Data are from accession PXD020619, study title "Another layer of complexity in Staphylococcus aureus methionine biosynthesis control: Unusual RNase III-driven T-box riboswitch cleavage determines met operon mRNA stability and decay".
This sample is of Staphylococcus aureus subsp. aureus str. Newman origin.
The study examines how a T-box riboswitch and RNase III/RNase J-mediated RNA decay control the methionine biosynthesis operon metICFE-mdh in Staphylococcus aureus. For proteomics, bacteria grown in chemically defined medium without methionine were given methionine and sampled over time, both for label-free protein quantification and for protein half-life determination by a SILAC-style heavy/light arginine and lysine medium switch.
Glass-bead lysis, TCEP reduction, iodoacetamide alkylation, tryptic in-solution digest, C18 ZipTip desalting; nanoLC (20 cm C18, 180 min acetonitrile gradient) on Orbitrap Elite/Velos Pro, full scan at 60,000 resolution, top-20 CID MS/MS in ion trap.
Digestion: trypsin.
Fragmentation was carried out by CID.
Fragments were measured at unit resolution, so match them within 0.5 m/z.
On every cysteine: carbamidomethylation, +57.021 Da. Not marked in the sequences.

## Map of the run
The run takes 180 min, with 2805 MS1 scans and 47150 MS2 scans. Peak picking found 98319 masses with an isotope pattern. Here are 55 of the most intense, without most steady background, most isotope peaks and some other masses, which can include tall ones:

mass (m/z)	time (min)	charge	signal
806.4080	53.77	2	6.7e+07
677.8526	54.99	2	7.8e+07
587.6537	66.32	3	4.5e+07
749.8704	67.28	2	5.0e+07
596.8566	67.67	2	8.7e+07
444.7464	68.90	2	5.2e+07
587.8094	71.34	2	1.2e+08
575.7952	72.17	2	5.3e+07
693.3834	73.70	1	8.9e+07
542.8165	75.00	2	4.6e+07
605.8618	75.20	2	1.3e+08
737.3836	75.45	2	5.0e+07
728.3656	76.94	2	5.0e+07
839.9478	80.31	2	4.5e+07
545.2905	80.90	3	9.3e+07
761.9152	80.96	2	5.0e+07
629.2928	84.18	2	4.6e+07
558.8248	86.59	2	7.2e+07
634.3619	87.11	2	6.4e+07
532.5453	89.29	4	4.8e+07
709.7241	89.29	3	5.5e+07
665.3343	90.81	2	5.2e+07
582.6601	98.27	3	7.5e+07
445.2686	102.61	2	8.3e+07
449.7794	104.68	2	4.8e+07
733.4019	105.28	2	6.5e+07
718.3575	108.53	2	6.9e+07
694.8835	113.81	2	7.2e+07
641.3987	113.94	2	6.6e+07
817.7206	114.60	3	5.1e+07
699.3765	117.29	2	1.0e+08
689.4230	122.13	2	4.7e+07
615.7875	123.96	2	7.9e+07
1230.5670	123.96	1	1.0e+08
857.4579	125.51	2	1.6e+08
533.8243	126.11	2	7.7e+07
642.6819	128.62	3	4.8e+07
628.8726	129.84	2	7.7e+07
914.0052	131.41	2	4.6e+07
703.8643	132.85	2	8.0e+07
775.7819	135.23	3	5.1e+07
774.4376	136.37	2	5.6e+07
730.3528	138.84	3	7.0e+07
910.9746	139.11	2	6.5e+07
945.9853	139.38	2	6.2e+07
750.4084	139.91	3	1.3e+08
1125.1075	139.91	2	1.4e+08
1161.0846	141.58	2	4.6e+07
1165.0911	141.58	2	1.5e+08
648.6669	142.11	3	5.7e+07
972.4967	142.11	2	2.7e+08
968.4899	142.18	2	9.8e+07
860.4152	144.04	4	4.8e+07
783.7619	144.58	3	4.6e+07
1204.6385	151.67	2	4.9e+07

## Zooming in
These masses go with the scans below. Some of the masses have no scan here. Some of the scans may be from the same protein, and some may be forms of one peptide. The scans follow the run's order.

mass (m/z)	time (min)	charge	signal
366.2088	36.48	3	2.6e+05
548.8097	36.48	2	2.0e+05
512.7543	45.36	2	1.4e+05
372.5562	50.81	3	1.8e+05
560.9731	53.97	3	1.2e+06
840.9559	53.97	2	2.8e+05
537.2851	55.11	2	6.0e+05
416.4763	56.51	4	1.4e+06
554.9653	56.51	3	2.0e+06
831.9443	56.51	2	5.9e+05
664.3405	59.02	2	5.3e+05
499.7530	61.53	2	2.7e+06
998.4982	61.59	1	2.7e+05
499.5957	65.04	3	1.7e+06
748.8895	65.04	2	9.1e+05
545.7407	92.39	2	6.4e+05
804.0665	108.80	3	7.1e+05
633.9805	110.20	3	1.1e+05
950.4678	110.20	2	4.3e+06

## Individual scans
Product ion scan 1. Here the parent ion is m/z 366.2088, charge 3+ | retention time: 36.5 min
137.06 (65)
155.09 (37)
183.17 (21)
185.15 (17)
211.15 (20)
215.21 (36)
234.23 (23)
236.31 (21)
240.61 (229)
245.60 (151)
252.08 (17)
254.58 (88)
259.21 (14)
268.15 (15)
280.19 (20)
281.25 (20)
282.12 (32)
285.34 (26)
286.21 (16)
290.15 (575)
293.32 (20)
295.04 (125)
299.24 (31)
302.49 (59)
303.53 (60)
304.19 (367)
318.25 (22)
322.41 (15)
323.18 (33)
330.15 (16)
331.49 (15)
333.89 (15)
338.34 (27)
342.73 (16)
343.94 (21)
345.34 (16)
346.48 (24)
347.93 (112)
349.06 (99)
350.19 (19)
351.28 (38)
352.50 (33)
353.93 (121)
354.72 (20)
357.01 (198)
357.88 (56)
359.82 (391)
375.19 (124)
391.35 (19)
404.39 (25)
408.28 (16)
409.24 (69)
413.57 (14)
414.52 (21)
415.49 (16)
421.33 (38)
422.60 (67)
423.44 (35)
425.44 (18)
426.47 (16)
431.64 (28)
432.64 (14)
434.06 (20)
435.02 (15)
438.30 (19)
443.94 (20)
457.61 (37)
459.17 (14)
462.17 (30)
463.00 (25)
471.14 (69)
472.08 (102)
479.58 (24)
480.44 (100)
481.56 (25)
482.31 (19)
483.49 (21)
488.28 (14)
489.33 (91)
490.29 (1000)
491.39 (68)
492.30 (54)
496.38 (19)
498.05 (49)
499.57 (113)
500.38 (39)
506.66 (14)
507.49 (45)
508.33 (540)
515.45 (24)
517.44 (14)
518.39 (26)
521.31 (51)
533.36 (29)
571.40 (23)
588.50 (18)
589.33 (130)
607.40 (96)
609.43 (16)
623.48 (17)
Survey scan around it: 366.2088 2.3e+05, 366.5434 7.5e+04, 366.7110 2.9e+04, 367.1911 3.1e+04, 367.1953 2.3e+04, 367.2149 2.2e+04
Annotation: 155.09 (y1 +K(+8)); 318.25 (y2 +Y); 375.19 (y3 +G); 490.29 (y4 +D); 245.60 (y4++); 589.33 (y5 +V); 508.33 (b4); 254.58 (b4++); 607.40 (b5 +V); 304.19 (b5++); 472.08 (b8++ +DGY); 295.04 (y5++ or b5-H2O++); 491.39 (y4 isotope)
Leading candidate: IR(+10)EVVDGYK(+8)
Confidence: 0.99
Source protein: Small ribosomal subunit protein uS13 (rpsM, A6QJ68)

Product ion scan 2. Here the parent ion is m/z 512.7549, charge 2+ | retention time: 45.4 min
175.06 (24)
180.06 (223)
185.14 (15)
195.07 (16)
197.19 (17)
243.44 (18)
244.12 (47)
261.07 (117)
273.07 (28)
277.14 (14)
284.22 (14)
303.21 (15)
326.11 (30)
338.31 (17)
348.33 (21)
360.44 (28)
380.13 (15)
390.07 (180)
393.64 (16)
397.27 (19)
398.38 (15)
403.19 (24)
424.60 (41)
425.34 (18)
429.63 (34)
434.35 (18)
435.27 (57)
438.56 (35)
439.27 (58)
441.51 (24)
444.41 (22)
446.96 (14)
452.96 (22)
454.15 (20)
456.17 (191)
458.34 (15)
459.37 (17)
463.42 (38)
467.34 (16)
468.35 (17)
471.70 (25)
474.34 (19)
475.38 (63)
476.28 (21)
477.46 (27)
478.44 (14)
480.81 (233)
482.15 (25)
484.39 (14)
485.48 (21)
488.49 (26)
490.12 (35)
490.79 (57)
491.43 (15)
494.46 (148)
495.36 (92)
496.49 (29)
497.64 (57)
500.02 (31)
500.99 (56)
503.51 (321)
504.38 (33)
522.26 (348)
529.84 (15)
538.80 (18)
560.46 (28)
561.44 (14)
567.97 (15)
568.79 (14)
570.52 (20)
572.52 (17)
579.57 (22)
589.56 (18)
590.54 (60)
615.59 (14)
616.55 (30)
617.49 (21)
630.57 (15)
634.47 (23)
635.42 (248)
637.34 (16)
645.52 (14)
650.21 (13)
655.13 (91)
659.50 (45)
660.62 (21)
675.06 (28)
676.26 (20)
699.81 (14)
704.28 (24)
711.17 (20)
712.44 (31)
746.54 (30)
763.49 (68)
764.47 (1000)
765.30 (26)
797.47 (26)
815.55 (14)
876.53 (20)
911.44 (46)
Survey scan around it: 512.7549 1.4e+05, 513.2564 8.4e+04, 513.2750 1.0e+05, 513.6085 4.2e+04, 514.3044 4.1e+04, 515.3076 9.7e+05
Annotation: 348.33 (y2 +YR(+10)); 435.27 (y3 +S); 522.26 (y4 +S); 635.42 (y5 +I); 764.47 (y6 +E); 911.44 (y7 +M(ox)); 456.17 (y7++); 261.07 (b2 +LM(ox)); 390.07 (b3 +E); 503.51 (parent-H2O++); 765.30 (y6 isotope)
Leading candidate: LM(ox)EISSYR(+10)
Confidence: 0.99
Source protein: Small ribosomal subunit protein uS13 (rpsM, A6QJ68)

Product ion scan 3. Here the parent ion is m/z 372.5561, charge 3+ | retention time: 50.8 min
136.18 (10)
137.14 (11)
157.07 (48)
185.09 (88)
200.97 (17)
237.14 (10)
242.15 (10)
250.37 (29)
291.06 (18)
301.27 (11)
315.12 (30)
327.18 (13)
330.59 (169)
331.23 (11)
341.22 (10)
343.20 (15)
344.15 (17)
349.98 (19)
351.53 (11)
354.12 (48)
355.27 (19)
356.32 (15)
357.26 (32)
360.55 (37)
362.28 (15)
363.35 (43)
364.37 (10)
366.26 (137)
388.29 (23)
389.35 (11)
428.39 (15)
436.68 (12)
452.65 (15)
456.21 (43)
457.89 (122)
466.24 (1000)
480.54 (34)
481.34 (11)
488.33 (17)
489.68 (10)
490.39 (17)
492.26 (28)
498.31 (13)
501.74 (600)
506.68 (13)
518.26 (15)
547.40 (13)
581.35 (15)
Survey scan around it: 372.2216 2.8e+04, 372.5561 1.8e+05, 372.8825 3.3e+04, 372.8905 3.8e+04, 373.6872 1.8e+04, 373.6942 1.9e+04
Annotation: 330.59 (y5++); 388.29 (y6++ +D); 466.24 (y8++ +GV); 501.74 (y9++ +A); 185.09 (b2 +IA); 456.21 (b5 +GVD); 157.07 (a2)
Leading candidate: IAGVDIPR(+10)EK(+8)
Confidence: 0.99
Source protein: Small ribosomal subunit protein uS13 (rpsM, A6QJ68)

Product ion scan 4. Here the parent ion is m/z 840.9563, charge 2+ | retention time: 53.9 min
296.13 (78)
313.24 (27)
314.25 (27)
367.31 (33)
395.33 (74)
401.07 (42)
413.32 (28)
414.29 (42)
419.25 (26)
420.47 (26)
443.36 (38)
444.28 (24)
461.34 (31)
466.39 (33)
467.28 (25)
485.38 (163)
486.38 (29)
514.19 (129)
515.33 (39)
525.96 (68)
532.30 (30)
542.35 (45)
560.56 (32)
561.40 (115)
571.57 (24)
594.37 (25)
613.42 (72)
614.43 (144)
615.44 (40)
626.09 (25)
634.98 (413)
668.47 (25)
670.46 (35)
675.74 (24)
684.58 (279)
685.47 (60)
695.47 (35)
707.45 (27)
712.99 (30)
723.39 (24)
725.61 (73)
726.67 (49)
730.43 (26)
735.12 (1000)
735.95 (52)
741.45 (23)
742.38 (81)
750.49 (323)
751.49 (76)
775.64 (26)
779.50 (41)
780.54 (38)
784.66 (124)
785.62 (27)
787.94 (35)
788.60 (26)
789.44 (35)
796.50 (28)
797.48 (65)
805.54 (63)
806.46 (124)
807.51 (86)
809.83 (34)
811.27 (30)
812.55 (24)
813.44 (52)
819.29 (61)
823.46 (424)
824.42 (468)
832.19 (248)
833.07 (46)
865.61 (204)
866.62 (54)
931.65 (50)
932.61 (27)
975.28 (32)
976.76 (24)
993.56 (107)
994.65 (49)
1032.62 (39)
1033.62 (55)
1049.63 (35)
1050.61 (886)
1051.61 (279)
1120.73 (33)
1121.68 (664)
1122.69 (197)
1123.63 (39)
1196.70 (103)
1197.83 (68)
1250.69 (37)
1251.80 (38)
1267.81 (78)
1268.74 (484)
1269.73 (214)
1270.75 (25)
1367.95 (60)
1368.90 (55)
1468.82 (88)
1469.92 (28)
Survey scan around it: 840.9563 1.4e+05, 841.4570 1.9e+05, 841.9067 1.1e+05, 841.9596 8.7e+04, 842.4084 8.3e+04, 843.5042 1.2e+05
Annotation: 313.24 (y2 +QR(+10)); 414.29 (y3 +T); 485.38 (y4 +A); 614.43 (y5 +E); 750.49 (y6 +K(+8)); 865.61 (y7 +D); 993.56 (y8 +Q); 1050.61 (y9 +G); 1121.68 (y10 +A); 561.40 (y10++); 1268.74 (y11 +F); 634.98 (y11++); 684.58 (y12++ +V); 1468.82 (y13 +T); 735.12 (y13++); 784.66 (y14++ +V); 413.32 (b4); 560.56 (b5 +F); 931.65 (b9); 1196.70 (b11 +K(+8)E); 1267.81 (b12 +A); 1032.62 (y9-H2O); 1033.62 (y9-NH3); 395.33 (b4-H2O); 542.35 (b5-H2O); 613.42 (b6-H2O); 670.46 (b7-H2O); 1049.63 (b10-H2O); 832.19 (parent-H2O++); 486.38 (y4 isotope); 615.44 (y5 isotope); 751.49 (y6 isotope); 866.62 (y7 isotope); 932.61 (b9 isotope); 994.65 (y8 isotope); 1051.61 (y9 isotope); 1122.69 (y10 isotope); 1197.83 (b11 isotope); 1269.73 (y11 isotope); 1469.92 (y13 isotope)
Leading candidate: LVTVFAGQDK(+8)EATQR(+10)
Confidence: 0.99
Source protein: Bacilliredoxin SAV1514 (SAV1514, Q99TX9)

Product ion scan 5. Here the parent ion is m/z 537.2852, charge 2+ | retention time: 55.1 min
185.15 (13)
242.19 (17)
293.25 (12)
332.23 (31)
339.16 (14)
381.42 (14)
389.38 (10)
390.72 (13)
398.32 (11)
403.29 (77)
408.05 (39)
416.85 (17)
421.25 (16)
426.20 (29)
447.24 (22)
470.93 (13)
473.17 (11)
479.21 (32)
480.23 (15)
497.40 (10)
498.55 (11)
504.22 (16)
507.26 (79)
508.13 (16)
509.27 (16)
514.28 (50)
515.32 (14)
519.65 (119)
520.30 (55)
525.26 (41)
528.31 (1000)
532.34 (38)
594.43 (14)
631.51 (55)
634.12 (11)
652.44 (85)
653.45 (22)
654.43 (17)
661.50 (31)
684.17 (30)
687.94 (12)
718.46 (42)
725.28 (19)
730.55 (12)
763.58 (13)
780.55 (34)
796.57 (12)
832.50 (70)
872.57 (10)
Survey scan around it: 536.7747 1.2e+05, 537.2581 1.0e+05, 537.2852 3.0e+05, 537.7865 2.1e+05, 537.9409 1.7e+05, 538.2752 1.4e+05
Annotation: 332.23 (y2 +FR(+10)); 403.29 (y3 +A); 532.34 (y4 +E); 631.51 (y5 +V); 718.46 (y6 +S); 832.50 (y7 +N); 514.28 (y4-H2O); 426.20 (b4-NH3); 525.26 (b5-NH3); 528.31 (parent-H2O++)
Leading candidate: QLNSVEAFR(+10)
Confidence: 0.99
Source protein: Thioredoxin domain-containing protein (NWMN_2435, A0A0H3KF56)

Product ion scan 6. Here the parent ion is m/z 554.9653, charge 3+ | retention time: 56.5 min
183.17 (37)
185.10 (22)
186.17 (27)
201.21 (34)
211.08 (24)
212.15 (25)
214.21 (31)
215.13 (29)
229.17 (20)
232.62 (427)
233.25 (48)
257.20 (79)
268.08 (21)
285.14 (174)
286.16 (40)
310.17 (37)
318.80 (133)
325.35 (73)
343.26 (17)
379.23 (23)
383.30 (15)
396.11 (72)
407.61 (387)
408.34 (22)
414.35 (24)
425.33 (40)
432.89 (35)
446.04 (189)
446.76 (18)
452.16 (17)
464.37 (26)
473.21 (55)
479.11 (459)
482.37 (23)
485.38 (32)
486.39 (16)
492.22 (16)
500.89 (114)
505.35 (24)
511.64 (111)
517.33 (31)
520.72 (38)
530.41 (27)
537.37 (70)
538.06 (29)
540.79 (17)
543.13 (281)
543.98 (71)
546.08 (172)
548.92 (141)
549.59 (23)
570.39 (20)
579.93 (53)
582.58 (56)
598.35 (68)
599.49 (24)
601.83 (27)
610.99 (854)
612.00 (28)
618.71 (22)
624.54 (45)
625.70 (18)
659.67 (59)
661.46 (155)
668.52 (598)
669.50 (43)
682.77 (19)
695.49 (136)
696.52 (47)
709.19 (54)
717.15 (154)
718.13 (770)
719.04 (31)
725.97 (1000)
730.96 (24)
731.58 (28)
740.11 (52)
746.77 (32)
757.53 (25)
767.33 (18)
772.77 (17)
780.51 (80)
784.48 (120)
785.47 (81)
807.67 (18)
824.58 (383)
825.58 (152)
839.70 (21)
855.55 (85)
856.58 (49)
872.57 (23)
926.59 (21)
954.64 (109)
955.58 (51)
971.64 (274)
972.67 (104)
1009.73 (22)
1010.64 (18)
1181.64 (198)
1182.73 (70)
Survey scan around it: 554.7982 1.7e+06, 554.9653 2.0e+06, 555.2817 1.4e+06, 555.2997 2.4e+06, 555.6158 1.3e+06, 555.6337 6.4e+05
Annotation: 185.10 (y1 +R(+10)); 464.37 (y3 +LR(+10)); 232.62 (y3++); 318.80 (y5++ +GD); 432.89 (y7++ +VE); 500.89 (y8++ +K(+8)); 582.58 (y9++ +Y); 610.99 (y10++ +G); 407.61 (y10+++); 668.52 (y11++ +D); 446.04 (y11+++); 718.13 (y12++ +V); 479.11 (y12+++); 229.17 (b2 +EV); 543.13 (b10++); 211.08 (b2-H2O); 1181.64 (b11-H2O); 201.21 (a2); 548.92 (parent-H2O+++); 1182.73 (b11-H2O isotope)
Leading candidate: EVVDGYK(+8)VEGDLR(+10)R(+10)
Confidence: 0.99
Source protein: Small ribosomal subunit protein uS13 (rpsM, A6QJ68)

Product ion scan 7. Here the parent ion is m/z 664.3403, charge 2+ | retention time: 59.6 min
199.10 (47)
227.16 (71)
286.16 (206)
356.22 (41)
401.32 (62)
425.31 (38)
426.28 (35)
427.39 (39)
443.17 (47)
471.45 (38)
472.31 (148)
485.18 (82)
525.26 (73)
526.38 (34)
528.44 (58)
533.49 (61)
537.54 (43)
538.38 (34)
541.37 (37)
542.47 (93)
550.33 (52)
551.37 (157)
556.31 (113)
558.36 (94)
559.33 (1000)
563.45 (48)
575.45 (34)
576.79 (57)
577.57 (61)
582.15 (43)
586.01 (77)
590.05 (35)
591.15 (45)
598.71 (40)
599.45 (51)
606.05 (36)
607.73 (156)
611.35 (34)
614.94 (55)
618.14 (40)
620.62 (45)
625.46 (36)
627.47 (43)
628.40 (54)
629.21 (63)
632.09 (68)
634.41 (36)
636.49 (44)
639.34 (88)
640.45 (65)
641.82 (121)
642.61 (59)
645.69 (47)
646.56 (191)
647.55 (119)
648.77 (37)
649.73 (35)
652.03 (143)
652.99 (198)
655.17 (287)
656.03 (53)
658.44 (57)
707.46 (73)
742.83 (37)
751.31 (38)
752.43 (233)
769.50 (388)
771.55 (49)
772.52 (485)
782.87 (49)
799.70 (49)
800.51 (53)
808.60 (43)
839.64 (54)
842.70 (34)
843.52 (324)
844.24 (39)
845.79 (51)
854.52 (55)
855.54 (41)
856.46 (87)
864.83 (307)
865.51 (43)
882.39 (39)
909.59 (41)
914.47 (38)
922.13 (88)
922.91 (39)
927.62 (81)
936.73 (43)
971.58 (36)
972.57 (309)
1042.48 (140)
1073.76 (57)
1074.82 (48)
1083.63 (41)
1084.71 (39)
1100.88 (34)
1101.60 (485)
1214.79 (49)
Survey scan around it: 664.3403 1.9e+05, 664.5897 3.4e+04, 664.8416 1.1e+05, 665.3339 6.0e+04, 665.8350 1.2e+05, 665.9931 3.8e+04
Annotation: 286.16 (y2 +TR(+10)); 401.32 (y3 +D); 472.31 (y4 +A); 559.33 (y5 +S); 658.44 (y6 +V); 772.52 (y7 +N); 843.52 (y8 +A); 972.57 (y9 +E); 1101.60 (y10 +E); 551.37 (y10++); 607.73 (y11++ +L); 227.16 (b2 +IL); 356.22 (b3 +E); 485.18 (b4 +E); 556.31 (b5 +A); 769.50 (b7 +NV); 856.46 (b8 +S); 927.62 (b9 +A); 1042.48 (b10 +D); 541.37 (y5-H2O); 1083.63 (y10-H2O); 542.47 (y10-H2O++); 752.43 (b7-NH3); 909.59 (b9-H2O); 528.44 (a5); 655.17 (parent-H2O++)
Leading candidate: ILEEANVSADTR(+10)
Confidence: 0.99
Source protein: Small ribosomal subunit protein uS13 (rpsM, A6QJ68)

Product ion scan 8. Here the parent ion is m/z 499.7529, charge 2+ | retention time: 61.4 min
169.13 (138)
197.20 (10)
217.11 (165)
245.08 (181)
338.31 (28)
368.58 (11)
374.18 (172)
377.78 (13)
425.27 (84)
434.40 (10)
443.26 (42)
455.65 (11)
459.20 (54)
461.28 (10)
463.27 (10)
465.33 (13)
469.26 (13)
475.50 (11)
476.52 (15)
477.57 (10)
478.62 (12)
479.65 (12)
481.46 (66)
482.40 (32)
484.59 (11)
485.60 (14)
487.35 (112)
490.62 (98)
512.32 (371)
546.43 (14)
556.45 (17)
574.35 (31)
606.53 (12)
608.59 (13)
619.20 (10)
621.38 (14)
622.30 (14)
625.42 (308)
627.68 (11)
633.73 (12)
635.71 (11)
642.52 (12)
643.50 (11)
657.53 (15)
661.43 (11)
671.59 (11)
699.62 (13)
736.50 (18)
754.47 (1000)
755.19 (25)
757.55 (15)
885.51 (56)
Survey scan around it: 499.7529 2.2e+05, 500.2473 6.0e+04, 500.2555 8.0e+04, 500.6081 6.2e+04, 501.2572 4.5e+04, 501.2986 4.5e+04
Annotation: 338.31 (y2 +YR); 425.27 (y3 +S); 512.32 (y4 +S); 625.42 (y5 +I); 754.47 (y6 +E); 885.51 (y7 +M); 443.26 (y7++); 245.08 (b2 +LM); 374.18 (b3 +E); 487.35 (b4 +I); 574.35 (b5 +S); 217.11 (a2); 490.62 (parent-H2O++)
Leading candidate: LMEISSYR
Confidence: 0.99
Source protein: Small ribosomal subunit protein uS13 (rpsM, A6QJ68)

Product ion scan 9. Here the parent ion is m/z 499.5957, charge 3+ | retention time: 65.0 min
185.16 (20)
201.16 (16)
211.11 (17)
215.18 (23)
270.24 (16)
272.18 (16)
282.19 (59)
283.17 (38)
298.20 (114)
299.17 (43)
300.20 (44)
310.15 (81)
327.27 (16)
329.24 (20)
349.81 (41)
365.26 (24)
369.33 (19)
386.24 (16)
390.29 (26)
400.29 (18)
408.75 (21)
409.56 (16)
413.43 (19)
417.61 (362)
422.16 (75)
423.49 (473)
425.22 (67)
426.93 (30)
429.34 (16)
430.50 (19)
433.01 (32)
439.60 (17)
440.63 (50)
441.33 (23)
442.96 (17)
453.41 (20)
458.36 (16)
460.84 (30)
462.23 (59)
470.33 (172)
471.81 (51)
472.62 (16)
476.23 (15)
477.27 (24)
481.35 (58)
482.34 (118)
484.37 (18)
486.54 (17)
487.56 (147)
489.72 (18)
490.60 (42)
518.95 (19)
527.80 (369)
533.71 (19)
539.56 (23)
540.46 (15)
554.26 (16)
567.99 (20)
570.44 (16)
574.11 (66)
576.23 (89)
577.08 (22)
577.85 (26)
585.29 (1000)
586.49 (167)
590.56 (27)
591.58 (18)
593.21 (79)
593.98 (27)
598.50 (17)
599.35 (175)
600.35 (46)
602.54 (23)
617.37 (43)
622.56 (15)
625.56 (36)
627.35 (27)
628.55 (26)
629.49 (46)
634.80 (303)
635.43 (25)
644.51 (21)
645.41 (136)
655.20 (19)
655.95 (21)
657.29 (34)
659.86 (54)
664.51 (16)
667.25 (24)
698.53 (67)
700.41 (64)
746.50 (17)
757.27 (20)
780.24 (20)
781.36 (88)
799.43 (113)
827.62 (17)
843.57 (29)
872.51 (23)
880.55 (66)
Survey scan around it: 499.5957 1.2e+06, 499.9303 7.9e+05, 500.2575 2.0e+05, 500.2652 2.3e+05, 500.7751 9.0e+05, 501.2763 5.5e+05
Relative to scan 6, this peptide measures about 166.11 Da lighter. The peaks in common include that scan's y1. Moved by the same mass, divided by the ion's charge: scan 6's y3 to 298.20 (y2 here), y7++ to 349.81 (y6++ here), y8++ to 417.61 (y7++ here), y10++ to 527.80 (y9++ here), y11++ to 585.29 (y10++ here).
Annotation: 185.16 (y1 +R(+10)); 298.20 (y2 +L); 470.33 (y4 +GD); 599.35 (y5 +E); 349.81 (y6++ +V); 417.61 (y7++ +K(+8)); 527.80 (y9++ +GY); 585.29 (y10++ +D); 634.80 (y11++ +V); 423.49 (y11+++); 799.43 (b7); 576.23 (y10-H2O++); 310.15 (b3-H2O); 425.22 (b4-H2O); 482.34 (b5-H2O); 645.41 (b6-H2O); 781.36 (b7-H2O); 880.55 (b8-H2O)
Leading candidate: EVVDGYK(+8)VEGDLR(+10)
Confidence: 0.99
Source protein: Small ribosomal subunit protein uS13 (rpsM, A6QJ68)

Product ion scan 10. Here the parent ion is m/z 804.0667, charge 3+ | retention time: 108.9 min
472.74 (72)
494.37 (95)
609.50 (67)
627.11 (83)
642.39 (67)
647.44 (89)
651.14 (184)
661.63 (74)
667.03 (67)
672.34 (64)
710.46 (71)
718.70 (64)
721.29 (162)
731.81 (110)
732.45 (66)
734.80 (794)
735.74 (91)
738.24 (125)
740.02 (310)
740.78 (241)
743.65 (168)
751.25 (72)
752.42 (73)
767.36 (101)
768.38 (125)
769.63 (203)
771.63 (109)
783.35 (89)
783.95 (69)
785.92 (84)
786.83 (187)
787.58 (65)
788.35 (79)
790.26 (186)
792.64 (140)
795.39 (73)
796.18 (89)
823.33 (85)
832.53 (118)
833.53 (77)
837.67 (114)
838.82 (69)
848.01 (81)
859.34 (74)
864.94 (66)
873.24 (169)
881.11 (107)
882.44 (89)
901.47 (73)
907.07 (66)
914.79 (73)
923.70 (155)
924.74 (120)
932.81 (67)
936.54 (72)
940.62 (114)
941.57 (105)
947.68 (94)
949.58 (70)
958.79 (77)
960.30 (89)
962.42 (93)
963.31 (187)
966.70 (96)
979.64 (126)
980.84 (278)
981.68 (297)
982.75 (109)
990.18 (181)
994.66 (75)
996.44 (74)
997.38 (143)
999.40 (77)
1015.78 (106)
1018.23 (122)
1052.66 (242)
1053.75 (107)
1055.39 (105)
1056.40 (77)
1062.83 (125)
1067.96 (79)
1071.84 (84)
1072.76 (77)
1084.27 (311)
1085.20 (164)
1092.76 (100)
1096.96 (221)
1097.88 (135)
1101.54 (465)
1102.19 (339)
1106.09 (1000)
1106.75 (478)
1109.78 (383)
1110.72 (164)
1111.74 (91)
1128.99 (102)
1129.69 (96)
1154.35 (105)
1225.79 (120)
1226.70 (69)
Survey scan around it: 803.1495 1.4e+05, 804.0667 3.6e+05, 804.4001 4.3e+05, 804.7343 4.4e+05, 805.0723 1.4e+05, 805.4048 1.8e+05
Annotation: 647.44 (y5); 832.53 (y7 +GQ); 923.70 (y15++); 936.54 (b8); 651.14 (b11++ +K(+8)ID); 732.45 (b12++ +Y); 882.44 (b15++ +DGQ); 833.53 (y7 isotope)
Leading candidate: SISYNEIEK(+8)IDYDGQTIMFK(+8)
Confidence: 0.99
Source protein: YokE-like PH domain-containing protein (NWMN_2196, A0A0H3KIA8)

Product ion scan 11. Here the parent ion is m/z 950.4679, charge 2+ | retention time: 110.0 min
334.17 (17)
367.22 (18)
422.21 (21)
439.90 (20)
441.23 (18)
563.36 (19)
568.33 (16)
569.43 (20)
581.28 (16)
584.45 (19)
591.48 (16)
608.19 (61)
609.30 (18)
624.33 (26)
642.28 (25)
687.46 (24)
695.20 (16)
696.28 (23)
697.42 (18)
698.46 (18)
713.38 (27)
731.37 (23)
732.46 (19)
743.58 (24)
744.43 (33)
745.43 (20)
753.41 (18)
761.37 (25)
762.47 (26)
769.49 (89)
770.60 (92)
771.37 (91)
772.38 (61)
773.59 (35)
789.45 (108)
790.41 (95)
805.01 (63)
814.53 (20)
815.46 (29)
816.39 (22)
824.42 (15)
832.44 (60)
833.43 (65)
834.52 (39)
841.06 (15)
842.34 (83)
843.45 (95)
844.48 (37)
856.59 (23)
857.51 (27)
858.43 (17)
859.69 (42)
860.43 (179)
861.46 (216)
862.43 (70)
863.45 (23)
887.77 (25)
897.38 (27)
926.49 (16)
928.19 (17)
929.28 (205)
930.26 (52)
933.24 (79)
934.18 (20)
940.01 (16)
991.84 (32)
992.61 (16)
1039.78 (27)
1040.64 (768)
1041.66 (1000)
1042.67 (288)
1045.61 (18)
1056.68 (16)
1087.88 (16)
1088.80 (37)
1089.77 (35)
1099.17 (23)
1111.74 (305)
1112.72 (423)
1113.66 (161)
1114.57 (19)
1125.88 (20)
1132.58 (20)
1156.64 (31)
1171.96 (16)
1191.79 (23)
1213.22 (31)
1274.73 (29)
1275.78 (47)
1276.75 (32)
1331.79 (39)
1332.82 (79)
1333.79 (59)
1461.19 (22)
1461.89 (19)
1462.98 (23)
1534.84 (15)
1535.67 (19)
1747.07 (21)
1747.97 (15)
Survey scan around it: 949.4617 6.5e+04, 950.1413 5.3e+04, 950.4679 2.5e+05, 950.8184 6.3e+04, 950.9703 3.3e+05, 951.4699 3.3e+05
Annotation: 769.49 (y7); 856.59 (y8 +S); 1040.64 (y10 +PS); 1111.74 (y11 +A); 1274.73 (y12 +Y); 1331.79 (y13 +G); 789.45 (b6); 860.43 (b7 +A); 422.21 (b3-H2O); 842.34 (b7-H2O); 843.45 (b7-NH3); 761.37 (a6); 832.44 (a7); 844.48 (b7-NH3 isotope)
Leading candidate: EYFEGYAPSSPSFALVK(+8)
Confidence: 0.99
Source protein: Bacilliredoxin SAV1514 (SAV1514, Q99TX9)

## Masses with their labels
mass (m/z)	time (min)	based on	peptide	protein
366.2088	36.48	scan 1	IR(+10)EVVDGYK(+8)	rpsM
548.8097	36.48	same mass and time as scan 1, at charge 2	IR(+10)EVVDGYK(+8)	rpsM
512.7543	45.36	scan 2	LM(ox)EISSYR(+10)	rpsM
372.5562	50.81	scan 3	IAGVDIPR(+10)EK(+8)	rpsM
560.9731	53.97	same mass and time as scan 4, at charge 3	LVTVFAGQDK(+8)EATQR(+10)	SAV1514
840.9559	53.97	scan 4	LVTVFAGQDK(+8)EATQR(+10)	SAV1514
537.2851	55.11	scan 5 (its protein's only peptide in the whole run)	QLNSVEAFR(+10)	Thioredoxin domain-containing protein (A0A0H3KF56) (rests on one peptide)
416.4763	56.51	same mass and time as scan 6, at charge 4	EVVDGYK(+8)VEGDLR(+10)R(+10)	rpsM
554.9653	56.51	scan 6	EVVDGYK(+8)VEGDLR(+10)R(+10)	rpsM
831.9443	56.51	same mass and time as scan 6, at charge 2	EVVDGYK(+8)VEGDLR(+10)R(+10)	rpsM
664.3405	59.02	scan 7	ILEEANVSADTR(+10)	rpsM
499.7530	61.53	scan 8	LMEISSYR	rpsM
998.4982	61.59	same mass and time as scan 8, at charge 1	LMEISSYR	rpsM
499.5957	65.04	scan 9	EVVDGYK(+8)VEGDLR(+10)	rpsM
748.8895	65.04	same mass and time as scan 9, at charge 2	EVVDGYK(+8)VEGDLR(+10)	rpsM
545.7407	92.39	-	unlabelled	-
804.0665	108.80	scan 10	SISYNEIEK(+8)IDYDGQTIMFK(+8)	YokE-like PH domain-containing protein (A0A0H3KIA8)
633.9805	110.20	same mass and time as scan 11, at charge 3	EYFEGYAPSSPSFALVK(+8)	SAV1514
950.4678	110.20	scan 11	EYFEGYAPSSPSFALVK(+8)	SAV1514

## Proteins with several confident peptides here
- Scans 1, 2, 3, 6, 7, 8 and 9: 6 peptides of Small ribosomal subunit protein uS13 (rpsM, A6QJ68). These scans cover residues 4-13, 33-44, 56-71 and 80-87 of its 121 residues.
- Scans 4 and 11: 2 peptides of Bacilliredoxin SAV1514 (SAV1514, Q99TX9). These scans cover residues 76-90 and 93-109 of its 145 residues.